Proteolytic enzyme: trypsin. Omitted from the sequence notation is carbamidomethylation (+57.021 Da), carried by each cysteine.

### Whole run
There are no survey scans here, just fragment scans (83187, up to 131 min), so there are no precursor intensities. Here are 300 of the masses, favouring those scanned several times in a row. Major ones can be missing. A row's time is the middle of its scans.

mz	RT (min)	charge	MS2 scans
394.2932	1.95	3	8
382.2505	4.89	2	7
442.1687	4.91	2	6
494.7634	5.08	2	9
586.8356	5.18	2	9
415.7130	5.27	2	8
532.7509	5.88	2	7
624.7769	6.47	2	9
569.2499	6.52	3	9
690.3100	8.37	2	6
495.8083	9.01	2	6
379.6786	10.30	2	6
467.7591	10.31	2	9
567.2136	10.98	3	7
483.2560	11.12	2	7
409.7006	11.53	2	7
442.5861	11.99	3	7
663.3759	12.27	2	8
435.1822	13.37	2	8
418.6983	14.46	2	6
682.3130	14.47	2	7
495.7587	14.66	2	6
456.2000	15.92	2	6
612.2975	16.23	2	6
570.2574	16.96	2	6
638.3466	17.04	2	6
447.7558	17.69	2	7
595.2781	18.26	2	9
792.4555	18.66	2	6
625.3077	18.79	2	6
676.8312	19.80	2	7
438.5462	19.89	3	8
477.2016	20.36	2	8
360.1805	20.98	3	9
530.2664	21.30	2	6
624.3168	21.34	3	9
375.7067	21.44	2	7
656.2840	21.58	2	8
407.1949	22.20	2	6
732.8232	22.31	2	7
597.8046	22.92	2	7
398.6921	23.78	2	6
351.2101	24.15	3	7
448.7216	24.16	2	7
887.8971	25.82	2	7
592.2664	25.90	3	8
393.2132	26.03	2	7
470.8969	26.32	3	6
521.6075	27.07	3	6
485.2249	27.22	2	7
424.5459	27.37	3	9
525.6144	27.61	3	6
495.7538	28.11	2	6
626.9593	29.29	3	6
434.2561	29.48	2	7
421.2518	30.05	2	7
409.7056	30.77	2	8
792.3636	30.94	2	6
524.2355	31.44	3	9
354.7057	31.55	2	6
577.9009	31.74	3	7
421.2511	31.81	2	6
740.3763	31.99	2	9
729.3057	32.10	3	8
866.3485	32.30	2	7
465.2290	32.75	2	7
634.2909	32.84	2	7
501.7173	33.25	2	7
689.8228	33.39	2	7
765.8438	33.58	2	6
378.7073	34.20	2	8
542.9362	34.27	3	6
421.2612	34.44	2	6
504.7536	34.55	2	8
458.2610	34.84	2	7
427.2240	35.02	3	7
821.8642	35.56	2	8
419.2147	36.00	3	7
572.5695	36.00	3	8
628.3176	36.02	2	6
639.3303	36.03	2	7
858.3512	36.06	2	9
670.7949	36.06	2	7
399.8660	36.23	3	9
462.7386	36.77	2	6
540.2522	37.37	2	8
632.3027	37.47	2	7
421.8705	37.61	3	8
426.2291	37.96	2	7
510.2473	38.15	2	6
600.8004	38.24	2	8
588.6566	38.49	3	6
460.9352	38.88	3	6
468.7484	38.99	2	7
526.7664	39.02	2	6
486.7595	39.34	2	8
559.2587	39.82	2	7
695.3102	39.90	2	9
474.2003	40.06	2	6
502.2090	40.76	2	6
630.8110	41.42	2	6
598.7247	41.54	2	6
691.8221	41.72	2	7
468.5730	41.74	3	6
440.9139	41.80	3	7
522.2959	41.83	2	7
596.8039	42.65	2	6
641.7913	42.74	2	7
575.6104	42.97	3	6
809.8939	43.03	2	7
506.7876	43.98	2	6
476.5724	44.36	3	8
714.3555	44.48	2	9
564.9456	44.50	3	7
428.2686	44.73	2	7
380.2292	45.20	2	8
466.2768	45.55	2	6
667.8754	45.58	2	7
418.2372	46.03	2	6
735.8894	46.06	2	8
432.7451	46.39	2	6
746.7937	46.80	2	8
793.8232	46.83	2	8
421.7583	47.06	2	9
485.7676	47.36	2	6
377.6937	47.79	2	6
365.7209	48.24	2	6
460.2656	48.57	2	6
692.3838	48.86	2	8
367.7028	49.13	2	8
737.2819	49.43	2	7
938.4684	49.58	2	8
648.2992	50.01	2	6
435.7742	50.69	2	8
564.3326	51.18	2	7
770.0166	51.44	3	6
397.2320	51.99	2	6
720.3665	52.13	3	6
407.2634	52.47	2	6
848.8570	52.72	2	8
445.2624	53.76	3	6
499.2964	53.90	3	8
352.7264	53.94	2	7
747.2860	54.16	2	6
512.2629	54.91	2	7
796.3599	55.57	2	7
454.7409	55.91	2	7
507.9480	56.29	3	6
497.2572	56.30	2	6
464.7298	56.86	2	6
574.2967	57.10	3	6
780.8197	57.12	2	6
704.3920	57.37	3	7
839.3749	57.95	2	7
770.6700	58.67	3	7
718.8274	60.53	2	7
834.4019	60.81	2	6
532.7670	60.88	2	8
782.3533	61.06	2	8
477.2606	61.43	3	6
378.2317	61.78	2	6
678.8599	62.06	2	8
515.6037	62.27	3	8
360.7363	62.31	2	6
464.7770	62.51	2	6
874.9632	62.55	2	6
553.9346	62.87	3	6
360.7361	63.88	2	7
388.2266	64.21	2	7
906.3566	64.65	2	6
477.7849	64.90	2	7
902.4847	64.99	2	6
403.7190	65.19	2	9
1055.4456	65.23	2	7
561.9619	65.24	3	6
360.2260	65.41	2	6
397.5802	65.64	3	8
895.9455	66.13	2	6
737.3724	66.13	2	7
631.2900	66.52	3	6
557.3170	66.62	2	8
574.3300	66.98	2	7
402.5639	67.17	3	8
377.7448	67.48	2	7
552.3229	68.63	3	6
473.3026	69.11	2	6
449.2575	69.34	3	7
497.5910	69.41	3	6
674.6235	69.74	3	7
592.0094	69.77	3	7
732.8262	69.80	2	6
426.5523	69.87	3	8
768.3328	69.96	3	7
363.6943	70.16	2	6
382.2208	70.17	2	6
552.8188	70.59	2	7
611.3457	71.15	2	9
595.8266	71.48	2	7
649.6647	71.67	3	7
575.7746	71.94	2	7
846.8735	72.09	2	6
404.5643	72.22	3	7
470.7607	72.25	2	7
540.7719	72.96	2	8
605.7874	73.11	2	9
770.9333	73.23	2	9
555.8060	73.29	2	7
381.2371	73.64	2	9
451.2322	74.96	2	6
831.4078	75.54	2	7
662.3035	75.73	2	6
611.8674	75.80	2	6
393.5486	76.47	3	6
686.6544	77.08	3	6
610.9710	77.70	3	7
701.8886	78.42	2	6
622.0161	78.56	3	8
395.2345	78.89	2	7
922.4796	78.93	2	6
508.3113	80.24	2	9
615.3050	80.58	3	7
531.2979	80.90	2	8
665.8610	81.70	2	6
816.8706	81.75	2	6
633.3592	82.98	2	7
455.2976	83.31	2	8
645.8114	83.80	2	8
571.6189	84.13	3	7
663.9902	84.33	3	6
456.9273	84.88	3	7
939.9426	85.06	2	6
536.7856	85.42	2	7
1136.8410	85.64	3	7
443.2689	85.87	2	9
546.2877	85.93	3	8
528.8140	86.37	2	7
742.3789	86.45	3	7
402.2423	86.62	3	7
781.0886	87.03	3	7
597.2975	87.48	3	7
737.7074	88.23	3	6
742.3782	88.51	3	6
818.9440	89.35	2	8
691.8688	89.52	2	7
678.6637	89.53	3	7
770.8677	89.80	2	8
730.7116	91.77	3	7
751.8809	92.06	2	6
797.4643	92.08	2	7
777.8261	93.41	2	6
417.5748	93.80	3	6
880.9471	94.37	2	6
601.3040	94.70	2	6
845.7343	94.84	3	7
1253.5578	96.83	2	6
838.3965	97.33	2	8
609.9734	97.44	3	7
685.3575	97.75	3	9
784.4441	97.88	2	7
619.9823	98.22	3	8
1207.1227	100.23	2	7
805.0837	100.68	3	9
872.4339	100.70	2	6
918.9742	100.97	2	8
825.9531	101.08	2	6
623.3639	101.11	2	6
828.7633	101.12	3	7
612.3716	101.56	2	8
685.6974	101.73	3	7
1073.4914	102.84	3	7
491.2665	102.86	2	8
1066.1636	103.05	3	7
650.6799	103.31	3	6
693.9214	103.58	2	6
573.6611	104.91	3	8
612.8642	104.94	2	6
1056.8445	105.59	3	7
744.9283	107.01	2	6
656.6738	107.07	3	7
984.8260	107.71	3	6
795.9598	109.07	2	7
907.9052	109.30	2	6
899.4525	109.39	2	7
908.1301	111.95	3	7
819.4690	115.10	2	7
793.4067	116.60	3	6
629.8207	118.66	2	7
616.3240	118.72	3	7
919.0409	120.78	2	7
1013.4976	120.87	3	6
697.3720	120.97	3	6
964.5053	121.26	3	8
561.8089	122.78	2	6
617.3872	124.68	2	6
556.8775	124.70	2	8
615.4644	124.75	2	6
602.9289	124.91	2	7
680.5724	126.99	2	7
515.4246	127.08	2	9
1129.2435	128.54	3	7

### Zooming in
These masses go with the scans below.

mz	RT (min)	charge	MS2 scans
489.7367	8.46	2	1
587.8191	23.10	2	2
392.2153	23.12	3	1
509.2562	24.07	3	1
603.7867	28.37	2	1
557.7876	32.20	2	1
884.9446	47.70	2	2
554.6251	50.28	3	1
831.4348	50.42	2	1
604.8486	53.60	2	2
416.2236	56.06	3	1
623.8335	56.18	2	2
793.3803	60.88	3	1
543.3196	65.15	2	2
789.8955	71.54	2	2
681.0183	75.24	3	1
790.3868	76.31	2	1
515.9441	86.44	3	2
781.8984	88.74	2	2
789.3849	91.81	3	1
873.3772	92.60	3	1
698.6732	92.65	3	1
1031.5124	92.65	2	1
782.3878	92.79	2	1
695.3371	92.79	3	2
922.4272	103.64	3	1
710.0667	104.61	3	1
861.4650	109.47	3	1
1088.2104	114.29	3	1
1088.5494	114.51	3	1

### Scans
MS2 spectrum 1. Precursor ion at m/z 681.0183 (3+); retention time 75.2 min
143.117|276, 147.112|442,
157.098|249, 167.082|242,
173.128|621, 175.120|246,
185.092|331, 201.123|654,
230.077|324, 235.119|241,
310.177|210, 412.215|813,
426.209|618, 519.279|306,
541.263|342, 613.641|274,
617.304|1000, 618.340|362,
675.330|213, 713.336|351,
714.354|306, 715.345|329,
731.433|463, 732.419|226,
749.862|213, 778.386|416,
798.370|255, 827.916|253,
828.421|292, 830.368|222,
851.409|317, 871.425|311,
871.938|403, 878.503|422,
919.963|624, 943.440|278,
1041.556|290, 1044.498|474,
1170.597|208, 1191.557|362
Candidate sequences: {"VTPSVGAEQEYFLVDKEK picked at isotope +2": "99%"}
Marked peaks: 147.11 y1; 173.13 a2; 201.12 b2; 412.22 int(PSVGA); 519.28 y4; 541.26 int(PSVGAE); 613.64 y16+++; 618.34 y5; 714.35 y11++; 731.43 y6; 749.86 y12++; 778.39 y13++; 827.92 y14++; 828.42 y14++ isotope; 871.43 y15++; 878.50 y7; 919.96 y16++; 1041.56 y8; 1170.60 y9

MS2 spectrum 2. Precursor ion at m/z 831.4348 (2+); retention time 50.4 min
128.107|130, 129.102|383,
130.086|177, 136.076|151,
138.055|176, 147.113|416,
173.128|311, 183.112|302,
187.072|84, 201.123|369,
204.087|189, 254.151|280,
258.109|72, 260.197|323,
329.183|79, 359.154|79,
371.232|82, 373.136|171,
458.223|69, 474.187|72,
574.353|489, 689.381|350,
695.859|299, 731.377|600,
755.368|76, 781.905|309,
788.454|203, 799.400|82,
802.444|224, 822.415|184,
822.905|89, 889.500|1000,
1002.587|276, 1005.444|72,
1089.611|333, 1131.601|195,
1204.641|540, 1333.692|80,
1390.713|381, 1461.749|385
Candidate sequences: {"VTAGEDSITVDGKEIK": "99%"}
Marked peaks: 129.10 y1-H2O; 130.09 y1-NH3; 147.11 y1; 173.13 a2; 183.11 b2-H2O; 187.07 int(GE); 201.12 b2; 254.15 b3-H2O; 258.11 int(AGE); 260.20 y2; 329.18 b4; 371.23 y3-H2O; 373.14 int(AGED); 458.22 b5; 574.35 y5; 689.38 y6; 695.86 y13++; 731.38 y14++; 755.37 b8-H2O; 781.91 y15++; 788.45 y7; 889.50 y8; 1002.59 y9; 1089.61 y10; 1204.64 y11; 1333.69 y12; 1390.71 y13; 1461.75 y14

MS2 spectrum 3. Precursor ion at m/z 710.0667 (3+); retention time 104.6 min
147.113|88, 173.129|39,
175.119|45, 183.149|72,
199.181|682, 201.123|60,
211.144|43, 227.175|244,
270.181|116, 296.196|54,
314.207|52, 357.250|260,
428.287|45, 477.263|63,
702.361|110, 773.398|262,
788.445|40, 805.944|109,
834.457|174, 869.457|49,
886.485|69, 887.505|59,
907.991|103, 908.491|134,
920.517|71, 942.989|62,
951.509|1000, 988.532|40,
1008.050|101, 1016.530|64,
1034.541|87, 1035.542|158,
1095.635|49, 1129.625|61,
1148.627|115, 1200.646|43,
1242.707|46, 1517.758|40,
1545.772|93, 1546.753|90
Candidate sequences: {"IISFGPRPLNFLACNAPIK": "90%"}
Marked peaks: 147.11 y1; 173.13 int(IS-CO); 183.15 int(PL-CO); 199.18 a2; 201.12 int(IS); 211.14 int(PL); 227.18 b2; 296.20 b3-H2O; 314.21 b3; 357.25 y3; 428.29 y4; 702.36 y6; 773.40 y7; 805.94 y14++; 834.46 y15++; 869.46 y8-NH3; 886.49 y8; 907.99 y16++; 908.49 y16++ isotope; 942.99 y17-NH3++; 951.51 y17++; 1008.05 y18++; 1016.53 y9-NH3; 1095.64 b10; 1242.71 b11

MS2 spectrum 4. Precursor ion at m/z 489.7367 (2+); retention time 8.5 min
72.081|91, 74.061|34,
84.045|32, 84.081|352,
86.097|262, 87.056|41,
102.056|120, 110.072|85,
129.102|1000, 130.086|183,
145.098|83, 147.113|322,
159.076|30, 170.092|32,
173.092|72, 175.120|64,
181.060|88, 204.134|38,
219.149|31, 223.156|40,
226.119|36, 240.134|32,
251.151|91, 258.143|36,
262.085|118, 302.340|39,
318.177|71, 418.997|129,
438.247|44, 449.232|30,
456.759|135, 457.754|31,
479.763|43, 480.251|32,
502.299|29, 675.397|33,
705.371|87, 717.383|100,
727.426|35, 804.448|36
Candidate sequences: {"NM[+15.9949]SQAINGK": "75%"}
Marked peaks: 84.05 imm. Q-NH3; 84.08 imm. K-NH3; 86.10 imm. L/I; 87.06 a1; 129.10 y1-H2O; 130.09 y1-NH3; 147.11 y1; 204.13 y2; 262.09 b2; 318.18 y3; 502.30 y5; 717.38 y7

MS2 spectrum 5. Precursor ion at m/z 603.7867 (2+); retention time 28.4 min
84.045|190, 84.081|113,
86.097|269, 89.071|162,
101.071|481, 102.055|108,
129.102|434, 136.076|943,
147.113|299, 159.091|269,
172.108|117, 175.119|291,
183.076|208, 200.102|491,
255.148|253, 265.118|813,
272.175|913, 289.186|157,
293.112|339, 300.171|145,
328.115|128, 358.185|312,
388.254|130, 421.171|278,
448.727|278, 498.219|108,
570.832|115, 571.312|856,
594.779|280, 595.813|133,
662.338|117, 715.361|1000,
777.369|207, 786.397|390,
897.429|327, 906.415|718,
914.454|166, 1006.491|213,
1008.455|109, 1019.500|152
Candidate sequences: {"YEQAPDDVAAK": "99%"}
Marked peaks: 84.05 imm. E-H2O; 84.08 imm. K-NH3; 101.07 imm. Q; 102.06 imm. E; 129.10 y1-H2O; 136.08 imm. Y; 147.11 y1; 172.11 int(QA-CO); 200.10 int(QA); 265.12 a2; 289.19 y3; 293.11 b2; 328.12 int(PDD); 358.19 y7++; 388.25 y4; 421.17 b3; 448.73 y9-H2O++; 498.22 int(PDDVA); 594.78 parent-H2O++; 715.36 y7; 786.40 y8; 897.43 y9-NH3; 914.45 y9

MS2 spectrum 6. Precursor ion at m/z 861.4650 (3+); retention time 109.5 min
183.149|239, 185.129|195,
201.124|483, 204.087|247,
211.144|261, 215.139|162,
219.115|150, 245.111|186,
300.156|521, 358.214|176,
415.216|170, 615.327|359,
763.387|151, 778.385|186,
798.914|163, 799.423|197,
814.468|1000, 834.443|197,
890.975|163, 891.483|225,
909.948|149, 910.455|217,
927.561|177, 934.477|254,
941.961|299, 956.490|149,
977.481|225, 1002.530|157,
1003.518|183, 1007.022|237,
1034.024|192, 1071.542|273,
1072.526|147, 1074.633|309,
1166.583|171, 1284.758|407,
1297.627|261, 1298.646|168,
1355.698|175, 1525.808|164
Candidate sequences: {"FKETGVQNVYMPIFIPESLLQK picked at isotope +1": "90%"}
Marked peaks: 358.21 int(PIF); 814.47 y7; 927.56 y8; 1003.52 b9; 1074.63 y9; 1166.58 b10; 1284.76 y11; 1297.63 b11

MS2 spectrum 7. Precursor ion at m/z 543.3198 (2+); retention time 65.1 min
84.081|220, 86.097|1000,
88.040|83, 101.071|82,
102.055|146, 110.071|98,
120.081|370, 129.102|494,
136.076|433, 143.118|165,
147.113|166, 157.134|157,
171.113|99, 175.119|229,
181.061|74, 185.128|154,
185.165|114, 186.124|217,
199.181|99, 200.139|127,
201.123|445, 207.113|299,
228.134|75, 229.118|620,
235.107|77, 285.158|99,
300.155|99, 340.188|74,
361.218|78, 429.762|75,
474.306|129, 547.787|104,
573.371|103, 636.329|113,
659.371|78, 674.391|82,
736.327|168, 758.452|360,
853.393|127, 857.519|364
Candidate sequences: {"VEVGQVISVR": "99%"}
Marked peaks: 86.10 imm. L/I; 101.07 imm. Q; 102.06 imm. E; 175.12 y1; 200.14 int(QV-CO); 201.12 a2; 228.13 int(QV); 229.12 b2; 285.16 int(VGQ); 361.22 y3; 474.31 y4; 573.37 y5; 758.45 y7; 857.52 y8

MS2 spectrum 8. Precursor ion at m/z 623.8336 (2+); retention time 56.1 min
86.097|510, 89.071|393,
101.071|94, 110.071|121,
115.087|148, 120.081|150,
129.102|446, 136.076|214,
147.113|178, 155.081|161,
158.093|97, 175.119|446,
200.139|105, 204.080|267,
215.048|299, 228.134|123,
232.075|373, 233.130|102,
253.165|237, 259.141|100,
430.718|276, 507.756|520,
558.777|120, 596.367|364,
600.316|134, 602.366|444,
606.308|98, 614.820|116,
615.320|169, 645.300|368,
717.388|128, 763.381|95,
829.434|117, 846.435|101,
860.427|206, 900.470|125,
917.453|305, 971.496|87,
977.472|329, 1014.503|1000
Candidate sequences: {"LRMEDALAATR": "99%"}
Marked peaks: 86.10 imm. L/I; 158.09 y1-NH3; 175.12 y1; 253.17 b2-NH3; 259.14 y2-NH3; 558.78 y10-NH3++; 602.37 y6; 614.82 parent-H2O++; 615.32 parent-NH3++; 645.30 b5; 717.39 y7; 829.43 b7; 846.44 y8; 900.47 b8; 971.50 b9; 977.47 y9

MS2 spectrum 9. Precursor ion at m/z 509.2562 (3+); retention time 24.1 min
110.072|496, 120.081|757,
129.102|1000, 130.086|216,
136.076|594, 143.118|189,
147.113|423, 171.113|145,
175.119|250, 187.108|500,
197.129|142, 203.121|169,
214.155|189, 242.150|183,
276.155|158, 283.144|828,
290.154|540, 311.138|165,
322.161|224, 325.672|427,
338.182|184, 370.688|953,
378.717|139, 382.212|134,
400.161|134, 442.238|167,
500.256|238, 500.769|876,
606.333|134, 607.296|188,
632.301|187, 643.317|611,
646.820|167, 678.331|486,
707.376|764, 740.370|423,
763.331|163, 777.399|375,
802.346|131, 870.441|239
Candidate sequences: {"RGEVHALMGENGAGK": "90%"}
Marked peaks: 110.07 imm. H; 129.10 y1-H2O; 130.09 y1-NH3; 147.11 y1; 187.11 y2-NH3; 290.15 b5++; 325.67 b6++; 382.21 b7++; 442.24 b4; 632.30 y7

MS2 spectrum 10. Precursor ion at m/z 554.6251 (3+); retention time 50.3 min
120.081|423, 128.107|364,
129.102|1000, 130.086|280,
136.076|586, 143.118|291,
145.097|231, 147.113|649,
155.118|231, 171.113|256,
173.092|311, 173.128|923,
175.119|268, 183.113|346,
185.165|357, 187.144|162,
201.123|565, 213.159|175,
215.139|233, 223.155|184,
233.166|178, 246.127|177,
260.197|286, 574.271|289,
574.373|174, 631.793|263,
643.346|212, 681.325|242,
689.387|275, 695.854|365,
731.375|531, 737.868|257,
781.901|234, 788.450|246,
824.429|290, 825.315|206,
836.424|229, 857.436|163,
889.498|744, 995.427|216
The same neutral mass as scan 2, at another charge and at about the same time. Shared peaks include that scan's y1, y2, y6, y7, y8, y13++, y14++ and y15++.
Candidate sequences: {"VTAGEDSITVDGKEIK": "99%"}
Marked peaks: 129.10 y1-H2O; 130.09 y1-NH3; 145.10 int(TA-CO); 147.11 y1; 173.09 int(TA); 173.13 a2; 183.11 b2-H2O; 187.14 int(IT-CO); 201.12 b2; 215.14 int(IT); 260.20 y2; 689.39 y6; 695.85 y13++; 731.38 y14++; 781.90 y15++; 788.45 y7; 889.50 y8

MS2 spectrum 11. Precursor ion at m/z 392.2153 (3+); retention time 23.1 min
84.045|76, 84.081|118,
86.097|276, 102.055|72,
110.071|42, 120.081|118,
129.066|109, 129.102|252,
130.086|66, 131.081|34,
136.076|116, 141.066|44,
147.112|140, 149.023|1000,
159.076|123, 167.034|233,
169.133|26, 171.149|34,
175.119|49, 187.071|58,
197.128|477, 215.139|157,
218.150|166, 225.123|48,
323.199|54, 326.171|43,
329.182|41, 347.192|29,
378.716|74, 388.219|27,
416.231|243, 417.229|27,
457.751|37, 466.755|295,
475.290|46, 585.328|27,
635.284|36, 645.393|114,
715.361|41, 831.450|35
Candidate sequences: {"EITGEGLKEAK": "99%"}
Marked peaks: 84.05 imm. E-H2O; 84.08 imm. K-NH3; 86.10 imm. L/I; 102.06 a1; 129.10 y1-H2O; 130.09 y1-NH3; 147.11 y1; 215.14 a2; 218.15 y2; 225.12 b2-H2O; 323.20 y6++; 326.17 b3-H2O; 329.18 y3-H2O; 347.19 y3; 378.72 y7-H2O++; 416.23 y8++; 457.75 y9-H2O++; 466.76 y9++; 475.29 y4; 645.39 y6; 831.45 y8

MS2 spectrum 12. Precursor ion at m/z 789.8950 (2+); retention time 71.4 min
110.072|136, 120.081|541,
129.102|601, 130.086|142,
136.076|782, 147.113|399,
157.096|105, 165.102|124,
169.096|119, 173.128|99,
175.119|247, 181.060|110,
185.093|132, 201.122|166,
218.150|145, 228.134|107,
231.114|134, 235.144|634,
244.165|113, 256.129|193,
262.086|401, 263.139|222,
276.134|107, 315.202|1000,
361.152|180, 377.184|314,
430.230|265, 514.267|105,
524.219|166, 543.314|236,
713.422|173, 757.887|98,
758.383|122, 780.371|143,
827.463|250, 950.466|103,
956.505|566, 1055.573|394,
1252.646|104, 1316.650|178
Candidate sequences: {"YVNM[+15.9949]VENGILDPAK": "99%"}
Marked peaks: 129.10 y1-H2O; 130.09 y1-NH3; 136.08 imm. Y; 147.11 y1; 169.10 int(PA); 201.12 y2-NH3; 218.15 y2; 235.14 a2; 262.09 int(NM[+15.9949]); 263.14 b2; 315.20 y3; 361.15 int(VNM[+15.9949]); 377.18 b3; 430.23 y4; 524.22 b4; 543.31 y5; 713.42 y7; 827.46 y8; 956.51 y9; 1055.57 y10; 1252.65 y12-CH4SO; 1316.65 y12

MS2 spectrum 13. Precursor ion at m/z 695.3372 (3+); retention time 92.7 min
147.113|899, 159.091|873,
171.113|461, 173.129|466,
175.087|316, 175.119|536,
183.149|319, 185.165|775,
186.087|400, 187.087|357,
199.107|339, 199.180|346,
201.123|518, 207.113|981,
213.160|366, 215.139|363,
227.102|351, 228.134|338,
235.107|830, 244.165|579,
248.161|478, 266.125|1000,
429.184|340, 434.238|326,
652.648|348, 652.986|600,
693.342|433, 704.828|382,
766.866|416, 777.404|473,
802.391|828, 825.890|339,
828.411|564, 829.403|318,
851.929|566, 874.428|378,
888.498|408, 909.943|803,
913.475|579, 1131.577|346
Candidate sequences: unidentified

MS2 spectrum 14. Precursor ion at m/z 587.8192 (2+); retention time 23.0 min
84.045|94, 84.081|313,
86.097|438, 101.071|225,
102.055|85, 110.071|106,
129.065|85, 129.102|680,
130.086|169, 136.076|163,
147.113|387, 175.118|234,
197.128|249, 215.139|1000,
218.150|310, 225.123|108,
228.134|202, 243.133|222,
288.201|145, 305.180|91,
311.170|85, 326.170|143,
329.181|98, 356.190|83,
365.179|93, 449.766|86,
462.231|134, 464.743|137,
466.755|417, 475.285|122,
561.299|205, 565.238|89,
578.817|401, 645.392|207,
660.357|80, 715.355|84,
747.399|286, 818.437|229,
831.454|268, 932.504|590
Same neutral mass as scan 11, at another charge and at about the same time. Shared peaks include that scan's y1, y2, y4, y6, y8 and y9++.
Candidate sequences: {"EITGEGLKEAK": "99%"}
Marked peaks: 84.05 imm. E-H2O; 84.08 imm. K-NH3; 86.10 imm. L/I; 102.06 a1; 129.10 y1-H2O; 130.09 y1-NH3; 147.11 y1; 215.14 a2; 218.15 y2; 225.12 b2-H2O; 243.13 b2; 326.17 b3-H2O; 329.18 y3-H2O; 466.76 y9++; 475.29 y4; 578.82 parent-H2O++; 645.39 y6; 831.45 y8; 932.50 y9

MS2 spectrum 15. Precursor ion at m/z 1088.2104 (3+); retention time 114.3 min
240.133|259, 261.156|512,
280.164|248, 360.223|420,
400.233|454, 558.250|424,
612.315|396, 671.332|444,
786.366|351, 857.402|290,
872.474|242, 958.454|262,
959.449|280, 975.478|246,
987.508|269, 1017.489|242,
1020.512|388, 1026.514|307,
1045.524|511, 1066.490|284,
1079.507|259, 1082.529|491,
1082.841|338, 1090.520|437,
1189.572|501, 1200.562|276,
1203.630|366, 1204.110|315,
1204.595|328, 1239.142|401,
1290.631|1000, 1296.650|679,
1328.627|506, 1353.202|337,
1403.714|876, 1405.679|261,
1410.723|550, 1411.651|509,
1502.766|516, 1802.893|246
Candidate sequences: {"ADQKDIDATLEFLNWVITSDDGRDAIVNK": "99%"}
Marked peaks: 261.16 y2; 360.22 y3; 558.25 b5; 671.33 b6; 786.37 b7; 857.40 b8; 958.45 b9; 959.45 b9 isotope; 987.51 y9; 1082.53 parent-NH3+++; 1189.57 y11; 1200.56 b11; 1203.63 y21++; 1239.14 y22++; 1290.63 y12; 1296.65 y23++; 1353.20 y24++; 1403.71 y13; 1410.72 y25++; 1502.77 y14; 1802.89 y16

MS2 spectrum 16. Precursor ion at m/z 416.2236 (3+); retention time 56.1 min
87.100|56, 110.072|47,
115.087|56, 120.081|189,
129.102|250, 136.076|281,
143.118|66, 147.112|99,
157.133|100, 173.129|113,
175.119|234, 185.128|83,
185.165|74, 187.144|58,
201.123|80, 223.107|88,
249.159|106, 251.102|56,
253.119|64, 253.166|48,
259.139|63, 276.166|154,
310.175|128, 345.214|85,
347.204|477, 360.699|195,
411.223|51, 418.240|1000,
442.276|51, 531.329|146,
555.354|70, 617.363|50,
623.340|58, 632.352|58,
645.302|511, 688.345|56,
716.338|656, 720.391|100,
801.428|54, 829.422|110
The same neutral mass as scan 8, at another charge and at about the same time. Recurring here: scan 8's b5, b7 and y1.
Candidate sequences: {"LRMEDALAATR": "99%"}
Marked peaks: 157.13 int(AL-CO); 175.12 y1; 185.13 int(AL); 253.17 b2-NH3; 259.14 y2-NH3; 276.17 y2; 347.20 y3; 418.24 y4; 531.33 y5; 645.30 b5; 688.35 a6; 716.34 b6; 801.43 a7; 829.42 b7

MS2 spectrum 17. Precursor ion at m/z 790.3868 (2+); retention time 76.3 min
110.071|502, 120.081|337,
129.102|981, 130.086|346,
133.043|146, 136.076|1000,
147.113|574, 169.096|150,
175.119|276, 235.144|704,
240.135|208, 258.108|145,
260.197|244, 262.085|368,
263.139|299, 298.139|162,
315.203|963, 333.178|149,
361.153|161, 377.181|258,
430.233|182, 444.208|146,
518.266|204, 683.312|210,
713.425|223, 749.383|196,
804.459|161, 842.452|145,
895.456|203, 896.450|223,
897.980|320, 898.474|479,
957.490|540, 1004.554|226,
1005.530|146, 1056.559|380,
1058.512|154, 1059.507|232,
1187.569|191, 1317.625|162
Relative to scan 12, this peptide measures about 0.98 Da heavier. Shared peaks include scan 12's b2, b3, y1, y3, y4 and y7. Shifted by that mass: that scan's y9 to 957.49, y10 to 1056.56, y12 to 1317.63.
Candidate sequences: {"YVNM[+15.9949]VEN[+0.9840]GILDPAK": "95%"}
Marked peaks: 129.10 y1-H2O; 130.09 y1-NH3; 136.08 imm. Y; 147.11 y1; 169.10 int(PA); 235.14 a2; 262.09 int(NM[+15.9949]); 263.14 b2; 315.20 y3; 361.15 int(VNM[+15.9949]); 377.18 b3; 430.23 y4; 713.43 y7; 957.49 y9; 1056.56 y10; 1317.63 y12

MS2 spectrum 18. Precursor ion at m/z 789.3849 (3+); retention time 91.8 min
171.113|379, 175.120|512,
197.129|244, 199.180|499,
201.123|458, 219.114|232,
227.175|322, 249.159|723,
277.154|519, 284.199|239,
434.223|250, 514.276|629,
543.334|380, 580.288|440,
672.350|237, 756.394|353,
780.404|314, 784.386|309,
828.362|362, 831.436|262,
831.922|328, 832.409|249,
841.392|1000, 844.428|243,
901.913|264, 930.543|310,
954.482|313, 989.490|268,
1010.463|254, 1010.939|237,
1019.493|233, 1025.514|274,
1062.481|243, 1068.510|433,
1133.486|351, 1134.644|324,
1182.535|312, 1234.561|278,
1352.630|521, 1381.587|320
Candidate sequences: {"TPMQWTDGENAGFTTGKPWLK picked at isotope +1": "60%"}
Marked peaks: 171.11 a2; 543.33 y4; 930.54 y8; 954.48 y17++; 1134.64 y10

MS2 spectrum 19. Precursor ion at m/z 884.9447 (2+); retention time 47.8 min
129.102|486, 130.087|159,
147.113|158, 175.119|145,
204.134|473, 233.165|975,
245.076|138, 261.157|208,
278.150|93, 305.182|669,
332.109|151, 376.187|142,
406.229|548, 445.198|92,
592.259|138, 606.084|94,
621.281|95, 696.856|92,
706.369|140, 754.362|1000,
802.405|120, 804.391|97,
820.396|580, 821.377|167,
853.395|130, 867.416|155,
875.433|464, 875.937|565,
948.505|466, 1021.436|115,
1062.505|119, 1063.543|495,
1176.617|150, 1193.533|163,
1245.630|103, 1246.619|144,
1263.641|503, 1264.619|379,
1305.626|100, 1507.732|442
Candidate sequences: {"FIDESLDKNSNVTTGK picked at isotope +1": "99%"}
Marked peaks: 129.10 y1-H2O; 130.09 y1-NH3; 147.11 y1; 204.13 y2; 233.17 a2; 245.08 int(DE); 261.16 b2; 305.18 y3; 332.11 int(DES); 376.19 b3; 406.23 y4; 592.26 b5; 696.86 y13++; 706.37 y7; 754.36 y14++; 802.41 y8-H2O; 875.43 parent-H2O++; 875.94 parent-NH3++; 948.51 y9; 1062.51 b9; 1063.54 y10; 1176.62 y11; 1245.63 y12-H2O; 1246.62 y12-NH3; 1263.64 y12; 1507.73 y14

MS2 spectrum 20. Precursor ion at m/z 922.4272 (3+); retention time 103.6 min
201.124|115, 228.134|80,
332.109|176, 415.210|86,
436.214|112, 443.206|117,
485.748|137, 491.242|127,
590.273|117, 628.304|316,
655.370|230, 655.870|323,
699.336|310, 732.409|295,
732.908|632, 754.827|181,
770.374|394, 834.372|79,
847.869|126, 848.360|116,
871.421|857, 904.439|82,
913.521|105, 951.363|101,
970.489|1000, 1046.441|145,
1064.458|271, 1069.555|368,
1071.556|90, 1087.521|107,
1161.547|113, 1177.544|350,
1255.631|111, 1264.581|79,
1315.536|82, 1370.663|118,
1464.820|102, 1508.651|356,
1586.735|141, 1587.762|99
Candidate sequences: {"TGFHFCGGSLISEDWVVTAAHCGVR picked at isotope +2": "99%"}
Marked peaks: 201.12 int(SL); 332.11 int(SED); 415.21 a4; 436.21 y8++; 443.21 b4; 485.75 y9++; 491.24 y4; 590.27 b5; 628.30 y5; 699.34 y6; 754.83 b14++; 770.37 y7; 847.87 b15++; 871.42 y8; 970.49 y9; 1046.44 b10-H2O; 1064.46 b10; 1069.56 y10; 1087.52 y20++; 1177.54 b11; 1255.63 y11; 1264.58 b12; 1370.66 y12; 1508.65 b14; 1586.74 y14

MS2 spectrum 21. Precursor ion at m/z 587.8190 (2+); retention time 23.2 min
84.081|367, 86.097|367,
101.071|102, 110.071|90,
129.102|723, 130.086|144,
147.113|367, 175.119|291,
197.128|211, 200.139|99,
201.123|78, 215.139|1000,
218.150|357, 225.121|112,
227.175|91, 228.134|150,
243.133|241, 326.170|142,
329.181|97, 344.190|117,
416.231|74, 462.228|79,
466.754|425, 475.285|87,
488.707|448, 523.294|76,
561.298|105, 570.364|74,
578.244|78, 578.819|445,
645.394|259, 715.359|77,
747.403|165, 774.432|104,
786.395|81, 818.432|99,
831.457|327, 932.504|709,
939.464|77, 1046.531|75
Same precursor as scan 14 and at about the same time. The peaks in common include scan 14's b2, y1, y2, y4, y6, y8, y9 and y9++.
Candidate sequences: {"EITGEGLKEAK": "99%"}
Marked peaks: 84.08 imm. K-NH3; 86.10 imm. L/I; 129.10 y1-H2O; 130.09 y1-NH3; 147.11 y1; 200.14 y2-H2O; 201.12 y2-NH3; 215.14 a2; 218.15 y2; 225.12 b2-H2O; 243.13 b2; 326.17 b3-H2O; 329.18 y3-H2O; 416.23 y8++; 466.75 y9++; 475.29 y4; 523.29 y10++; 570.36 y5-H2O; 578.82 parent-H2O++; 645.39 y6; 774.43 y7; 831.46 y8; 932.50 y9; 939.46 b9-H2O

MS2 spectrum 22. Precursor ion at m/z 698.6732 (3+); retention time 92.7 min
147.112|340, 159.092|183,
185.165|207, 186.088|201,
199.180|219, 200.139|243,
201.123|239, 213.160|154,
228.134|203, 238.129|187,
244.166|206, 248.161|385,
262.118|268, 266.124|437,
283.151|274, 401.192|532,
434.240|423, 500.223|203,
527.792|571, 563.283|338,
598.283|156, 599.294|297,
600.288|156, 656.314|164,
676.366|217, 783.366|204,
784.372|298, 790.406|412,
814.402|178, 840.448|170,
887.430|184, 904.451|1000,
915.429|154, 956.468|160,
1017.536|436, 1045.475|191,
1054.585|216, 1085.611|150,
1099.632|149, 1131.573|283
Candidate sequences: none found

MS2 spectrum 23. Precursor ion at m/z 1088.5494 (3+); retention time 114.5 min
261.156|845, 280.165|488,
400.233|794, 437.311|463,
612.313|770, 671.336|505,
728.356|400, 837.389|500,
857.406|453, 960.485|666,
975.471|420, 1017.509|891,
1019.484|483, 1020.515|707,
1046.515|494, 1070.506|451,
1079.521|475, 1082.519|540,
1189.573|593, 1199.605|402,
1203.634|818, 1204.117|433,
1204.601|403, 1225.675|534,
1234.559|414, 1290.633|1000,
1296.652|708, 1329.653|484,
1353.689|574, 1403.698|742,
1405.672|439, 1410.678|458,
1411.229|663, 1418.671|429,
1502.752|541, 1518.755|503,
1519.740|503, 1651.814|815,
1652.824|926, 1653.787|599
Candidate sequences: {"ADQKDIDATLEFLNWVITSDDGRDAIVNK picked at isotope +1": "85%"}
Marked peaks: 261.16 y2; 671.34 b6; 857.41 b8; 1082.52 parent-NH3+++; 1189.57 y11; 1203.63 y21++; 1290.63 y12; 1296.65 y23++; 1329.65 b12-H2O; 1403.70 y13; 1410.68 y25++; 1502.75 y14

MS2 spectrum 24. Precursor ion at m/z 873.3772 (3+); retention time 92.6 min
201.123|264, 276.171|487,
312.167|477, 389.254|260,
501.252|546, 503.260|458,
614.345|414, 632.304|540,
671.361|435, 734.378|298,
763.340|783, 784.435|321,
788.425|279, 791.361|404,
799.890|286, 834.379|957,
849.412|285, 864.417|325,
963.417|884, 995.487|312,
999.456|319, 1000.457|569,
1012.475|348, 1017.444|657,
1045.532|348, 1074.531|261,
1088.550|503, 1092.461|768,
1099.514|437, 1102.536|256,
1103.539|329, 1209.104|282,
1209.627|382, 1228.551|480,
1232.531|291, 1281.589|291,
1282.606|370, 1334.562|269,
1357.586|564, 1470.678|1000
Candidate sequences: {"ATNFEEVCLGYNQEEAMEEAQR": "90%"}
Marked peaks: 503.26 y4; 632.30 y5; 763.34 y6; 791.36 b7; 834.38 y7; 963.42 y8; 1092.46 y9; 1334.56 y11

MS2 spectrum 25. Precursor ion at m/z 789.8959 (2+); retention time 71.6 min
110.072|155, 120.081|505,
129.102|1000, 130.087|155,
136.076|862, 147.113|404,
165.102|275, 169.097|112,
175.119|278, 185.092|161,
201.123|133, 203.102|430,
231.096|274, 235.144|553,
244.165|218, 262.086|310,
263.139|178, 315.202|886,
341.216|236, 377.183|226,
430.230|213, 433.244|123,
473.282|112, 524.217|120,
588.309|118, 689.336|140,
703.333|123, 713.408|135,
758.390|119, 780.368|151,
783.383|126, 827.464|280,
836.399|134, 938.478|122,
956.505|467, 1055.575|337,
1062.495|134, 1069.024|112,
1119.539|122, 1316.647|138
The same precursor as scan 12 and at about the same time. Recurring here: scan 12's b4, y1, y3, y4, y8, y9, y10 and y12.
Candidate sequences: {"YVNM[+15.9949]VENGILDPAK": "99%"}
Marked peaks: 129.10 y1-H2O; 130.09 y1-NH3; 136.08 imm. Y; 147.11 y1; 169.10 int(PA); 201.12 y2-NH3; 235.14 a2; 262.09 int(NM[+15.9949]); 263.14 b2; 315.20 y3; 377.18 b3; 430.23 y4; 524.22 b4; 827.46 y8; 956.51 y9; 1055.58 y10; 1316.65 y12

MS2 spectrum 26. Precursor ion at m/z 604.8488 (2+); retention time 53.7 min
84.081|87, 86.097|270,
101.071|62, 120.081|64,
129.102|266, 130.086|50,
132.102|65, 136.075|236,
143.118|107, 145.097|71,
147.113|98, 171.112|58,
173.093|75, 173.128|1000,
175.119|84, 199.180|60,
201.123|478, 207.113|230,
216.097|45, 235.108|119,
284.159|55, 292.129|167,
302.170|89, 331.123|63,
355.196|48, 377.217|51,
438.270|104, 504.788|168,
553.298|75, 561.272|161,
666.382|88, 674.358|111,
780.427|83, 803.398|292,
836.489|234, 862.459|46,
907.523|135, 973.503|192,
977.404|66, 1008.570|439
Candidate sequences: {"TVTAGLLDKYK": "99%"}
Marked peaks: 84.08 imm. K-NH3; 86.10 imm. L/I; 129.10 y1-H2O; 130.09 y1-NH3; 136.08 imm. Y; 143.12 int(GL-CO); 145.10 int(TA-CO); 147.11 y1; 171.11 int(GL); 173.09 int(TA); 173.13 a2; 201.12 b2; 284.16 b3-H2O; 302.17 b3; 355.20 b4-H2O; 438.27 y3; 504.79 y9++; 553.30 y4; 666.38 y5; 836.49 y7; 907.52 y8; 1008.57 y9

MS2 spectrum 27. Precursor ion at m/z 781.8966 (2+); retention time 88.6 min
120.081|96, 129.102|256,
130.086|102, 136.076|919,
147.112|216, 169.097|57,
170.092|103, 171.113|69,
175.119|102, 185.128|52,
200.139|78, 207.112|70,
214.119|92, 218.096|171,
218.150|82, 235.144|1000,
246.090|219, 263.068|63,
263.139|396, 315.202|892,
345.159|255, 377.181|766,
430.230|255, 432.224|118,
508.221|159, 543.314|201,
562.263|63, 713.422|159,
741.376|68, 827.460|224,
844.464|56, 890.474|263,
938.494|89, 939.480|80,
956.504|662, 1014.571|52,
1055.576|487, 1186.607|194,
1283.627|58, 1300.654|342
Relative to scan 12, this peptide measures about 16.00 Da lighter. The peaks in common include scan 12's y2, y3, y4, y5, y7, y8, y9 and y10. Moved by the same mass: scan 12's b4 to 508.22, y12 to 1300.65.
Candidate sequences: {"YVNMVENGILDPAK": "99%"}
Marked peaks: 129.10 y1-H2O; 130.09 y1-NH3; 136.08 imm. Y; 147.11 y1; 169.10 int(PA); 171.11 int(GI); 200.14 y2-H2O; 214.12 int(VN); 218.10 int(NM-CO); 218.15 y2; 235.14 a2; 246.09 int(NM); 263.14 b2; 315.20 y3; 345.16 int(VNM); 377.18 b3; 430.23 y4; 508.22 b4; 543.31 y5; 713.42 y7; 827.46 y8; 938.49 y9-H2O; 939.48 y9-NH3; 956.50 y9; 1055.58 y10; 1186.61 y11; 1283.63 y12-NH3; 1300.65 y12

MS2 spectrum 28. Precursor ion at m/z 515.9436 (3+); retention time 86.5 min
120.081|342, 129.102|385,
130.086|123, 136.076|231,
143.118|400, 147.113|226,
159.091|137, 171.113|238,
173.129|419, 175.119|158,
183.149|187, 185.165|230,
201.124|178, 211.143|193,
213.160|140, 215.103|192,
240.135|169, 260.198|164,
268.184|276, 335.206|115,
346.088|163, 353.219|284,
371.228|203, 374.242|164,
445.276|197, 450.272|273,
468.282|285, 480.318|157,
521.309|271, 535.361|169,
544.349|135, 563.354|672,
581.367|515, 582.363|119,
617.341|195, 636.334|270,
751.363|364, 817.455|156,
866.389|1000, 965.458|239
Candidate sequences: {"EKLPIVDDDFNLK": "99%"}
Marked peaks: 120.08 imm. F; 129.10 y1-H2O; 130.09 y1-NH3; 147.11 y1; 183.15 int(LP-CO); 185.17 int(IV-CO); 211.14 int(LP); 213.16 int(IV); 215.10 int(VD); 240.14 b2-H2O; 260.20 y2; 346.09 int(DDD); 353.22 b3-H2O; 371.23 b3; 374.24 y3; 450.27 b4-H2O; 468.28 b4; 521.31 y4; 563.35 b5-H2O; 581.37 b5; 636.33 y5; 751.36 y6; 866.39 y7; 965.46 y8

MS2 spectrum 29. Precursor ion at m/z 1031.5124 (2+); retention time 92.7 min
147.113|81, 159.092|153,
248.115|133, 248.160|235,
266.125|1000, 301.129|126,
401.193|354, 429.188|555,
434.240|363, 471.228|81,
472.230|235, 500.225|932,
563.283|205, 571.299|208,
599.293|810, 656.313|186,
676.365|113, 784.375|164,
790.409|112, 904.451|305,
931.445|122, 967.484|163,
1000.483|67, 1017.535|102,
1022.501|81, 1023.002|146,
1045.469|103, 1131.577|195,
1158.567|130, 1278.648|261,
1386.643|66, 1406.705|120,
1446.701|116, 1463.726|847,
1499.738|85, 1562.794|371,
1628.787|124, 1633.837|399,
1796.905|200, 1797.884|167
Candidate sequences: {"AGHYAVGQFNINNLEWTK": "99%"}
Marked peaks: 147.11 y1; 159.09 imm. W; 248.12 b3-H2O; 248.16 y2; 266.13 b3; 301.13 int(HY); 401.19 a4; 429.19 b4; 434.24 y3; 472.23 a5; 500.23 b5; 563.28 y4; 571.30 a6; 599.29 b6; 656.31 b7; 676.37 y5; 784.38 b8; 790.41 y6; 904.45 y7; 931.45 b9; 967.48 y16++; 1017.54 y8; 1022.50 parent-H2O++; 1023.00 parent-NH3++; 1131.58 y9; 1158.57 b11; 1278.65 y10; 1386.64 b13; 1406.71 y11; 1446.70 y12-NH3; 1463.73 y12; 1499.74 b14; 1562.79 y13; 1628.79 b15; 1633.84 y14; 1796.91 y15

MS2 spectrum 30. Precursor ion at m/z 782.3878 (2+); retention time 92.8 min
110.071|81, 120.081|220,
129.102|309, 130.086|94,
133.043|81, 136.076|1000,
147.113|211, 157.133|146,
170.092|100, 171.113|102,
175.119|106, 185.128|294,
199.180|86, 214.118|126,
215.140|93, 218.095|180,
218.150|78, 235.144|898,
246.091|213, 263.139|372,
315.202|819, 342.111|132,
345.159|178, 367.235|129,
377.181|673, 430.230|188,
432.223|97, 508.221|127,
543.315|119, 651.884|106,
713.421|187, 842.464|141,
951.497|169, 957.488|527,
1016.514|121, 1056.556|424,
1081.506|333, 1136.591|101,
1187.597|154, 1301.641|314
Relative to scan 27, this peptide measures about 0.98 Da heavier. The peaks in common include scan 27's b3, b4, y1, y2, y3, y4, y5 and y7. Moved by the same mass: scan 27's y9 to 957.49, y10 to 1056.56, y11 to 1187.60, y12 to 1301.64.
Candidate sequences: {"YVNMVEN[+0.9840]GILDPAK": "95%"}
Marked peaks: 129.10 y1-H2O; 130.09 y1-NH3; 136.08 imm. Y; 147.11 y1; 171.11 int(GI); 214.12 int(VN); 218.10 int(NM-CO); 218.15 y2; 235.14 a2; 246.09 int(NM); 263.14 b2; 315.20 y3; 345.16 int(VNM); 377.18 b3; 430.23 y4; 508.22 b4; 543.32 y5; 713.42 y7; 957.49 y9; 1056.56 y10; 1187.60 y11; 1301.64 y12

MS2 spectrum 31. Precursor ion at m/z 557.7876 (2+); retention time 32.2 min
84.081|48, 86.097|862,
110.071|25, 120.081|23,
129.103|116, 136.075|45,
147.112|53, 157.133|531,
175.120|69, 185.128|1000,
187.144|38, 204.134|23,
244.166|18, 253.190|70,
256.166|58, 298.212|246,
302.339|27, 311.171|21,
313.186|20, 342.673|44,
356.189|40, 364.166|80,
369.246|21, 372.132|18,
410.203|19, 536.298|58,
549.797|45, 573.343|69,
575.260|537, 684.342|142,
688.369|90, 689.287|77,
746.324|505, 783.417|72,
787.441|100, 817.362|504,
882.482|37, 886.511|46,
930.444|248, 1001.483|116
Candidate sequences: {"IALAGNPNCGK": "99%"}
Marked peaks: 84.08 imm. K-NH3; 86.10 imm. L/I; 129.10 y1-H2O; 147.11 y1; 157.13 a2; 185.13 b2; 204.13 y2; 256.17 int(ALA); 298.21 b3; 313.19 int(ALAG); 364.17 y3; 369.25 b4; 372.13 int(PNC); 575.26 y5; 746.32 y7; 817.36 y8; 930.44 y9; 1001.48 y10

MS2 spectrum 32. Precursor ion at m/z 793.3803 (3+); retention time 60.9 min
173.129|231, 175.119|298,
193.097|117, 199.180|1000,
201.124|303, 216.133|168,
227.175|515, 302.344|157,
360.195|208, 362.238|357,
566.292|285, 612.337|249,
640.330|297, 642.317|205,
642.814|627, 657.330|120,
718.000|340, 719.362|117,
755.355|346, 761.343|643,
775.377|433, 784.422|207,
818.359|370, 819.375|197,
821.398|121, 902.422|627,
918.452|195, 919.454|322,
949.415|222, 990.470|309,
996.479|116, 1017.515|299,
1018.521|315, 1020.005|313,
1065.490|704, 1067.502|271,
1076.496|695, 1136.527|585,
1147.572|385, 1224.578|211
Candidate sequences: {"IIGDHTDKYAQAYFDYDSKK": "90%"}
Marked peaks: 199.18 a2; 216.13 int(SK); 227.18 b2; 362.24 y3; 640.33 y5; 657.33 b12++; 755.36 y6; 902.42 y7; 990.47 y16++; 1065.49 y8; 1076.50 y18++; 1136.53 y9; 1224.58 b11-H2O

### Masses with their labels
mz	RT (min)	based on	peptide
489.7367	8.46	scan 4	NM[+15.9949]SQAINGK (uncertain)
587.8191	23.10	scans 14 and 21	EITGEGLKEAK
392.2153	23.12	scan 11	EITGEGLKEAK
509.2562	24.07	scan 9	RGEVHALMGENGAGK
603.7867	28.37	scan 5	YEQAPDDVAAK
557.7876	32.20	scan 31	IALAGNPNCGK
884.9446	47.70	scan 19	FIDESLDKNSNVTTGK picked at isotope +1
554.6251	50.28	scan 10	VTAGEDSITVDGKEIK
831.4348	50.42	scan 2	VTAGEDSITVDGKEIK
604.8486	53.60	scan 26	TVTAGLLDKYK
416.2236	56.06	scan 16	LRMEDALAATR
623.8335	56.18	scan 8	LRMEDALAATR
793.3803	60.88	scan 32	IIGDHTDKYAQAYFDYDSKK
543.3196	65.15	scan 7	VEVGQVISVR
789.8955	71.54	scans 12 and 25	YVNM[+15.9949]VENGILDPAK
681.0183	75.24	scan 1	VTPSVGAEQEYFLVDKEK picked at isotope +2
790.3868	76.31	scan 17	YVNM[+15.9949]VEN[+0.9840]GILDPAK
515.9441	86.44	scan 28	EKLPIVDDDFNLK
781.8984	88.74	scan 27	YVNMVENGILDPAK
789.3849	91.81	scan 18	TPMQWTDGENAGFTTGKPWLK picked at isotope +1 (uncertain)
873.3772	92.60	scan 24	ATNFEEVCLGYNQEEAMEEAQR
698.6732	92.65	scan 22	no label
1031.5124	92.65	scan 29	AGHYAVGQFNINNLEWTK
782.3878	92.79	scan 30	YVNMVEN[+0.9840]GILDPAK
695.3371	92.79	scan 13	no label
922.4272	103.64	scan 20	TGFHFCGGSLISEDWVVTAAHCGVR picked at isotope +2
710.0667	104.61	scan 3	IISFGPRPLNFLACNAPIK
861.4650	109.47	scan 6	FKETGVQNVYMPIFIPESLLQK picked at isotope +1
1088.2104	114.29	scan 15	ADQKDIDATLEFLNWVITSDDGRDAIVNK
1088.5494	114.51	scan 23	ADQKDIDATLEFLNWVITSDDGRDAIVNK picked at isotope +1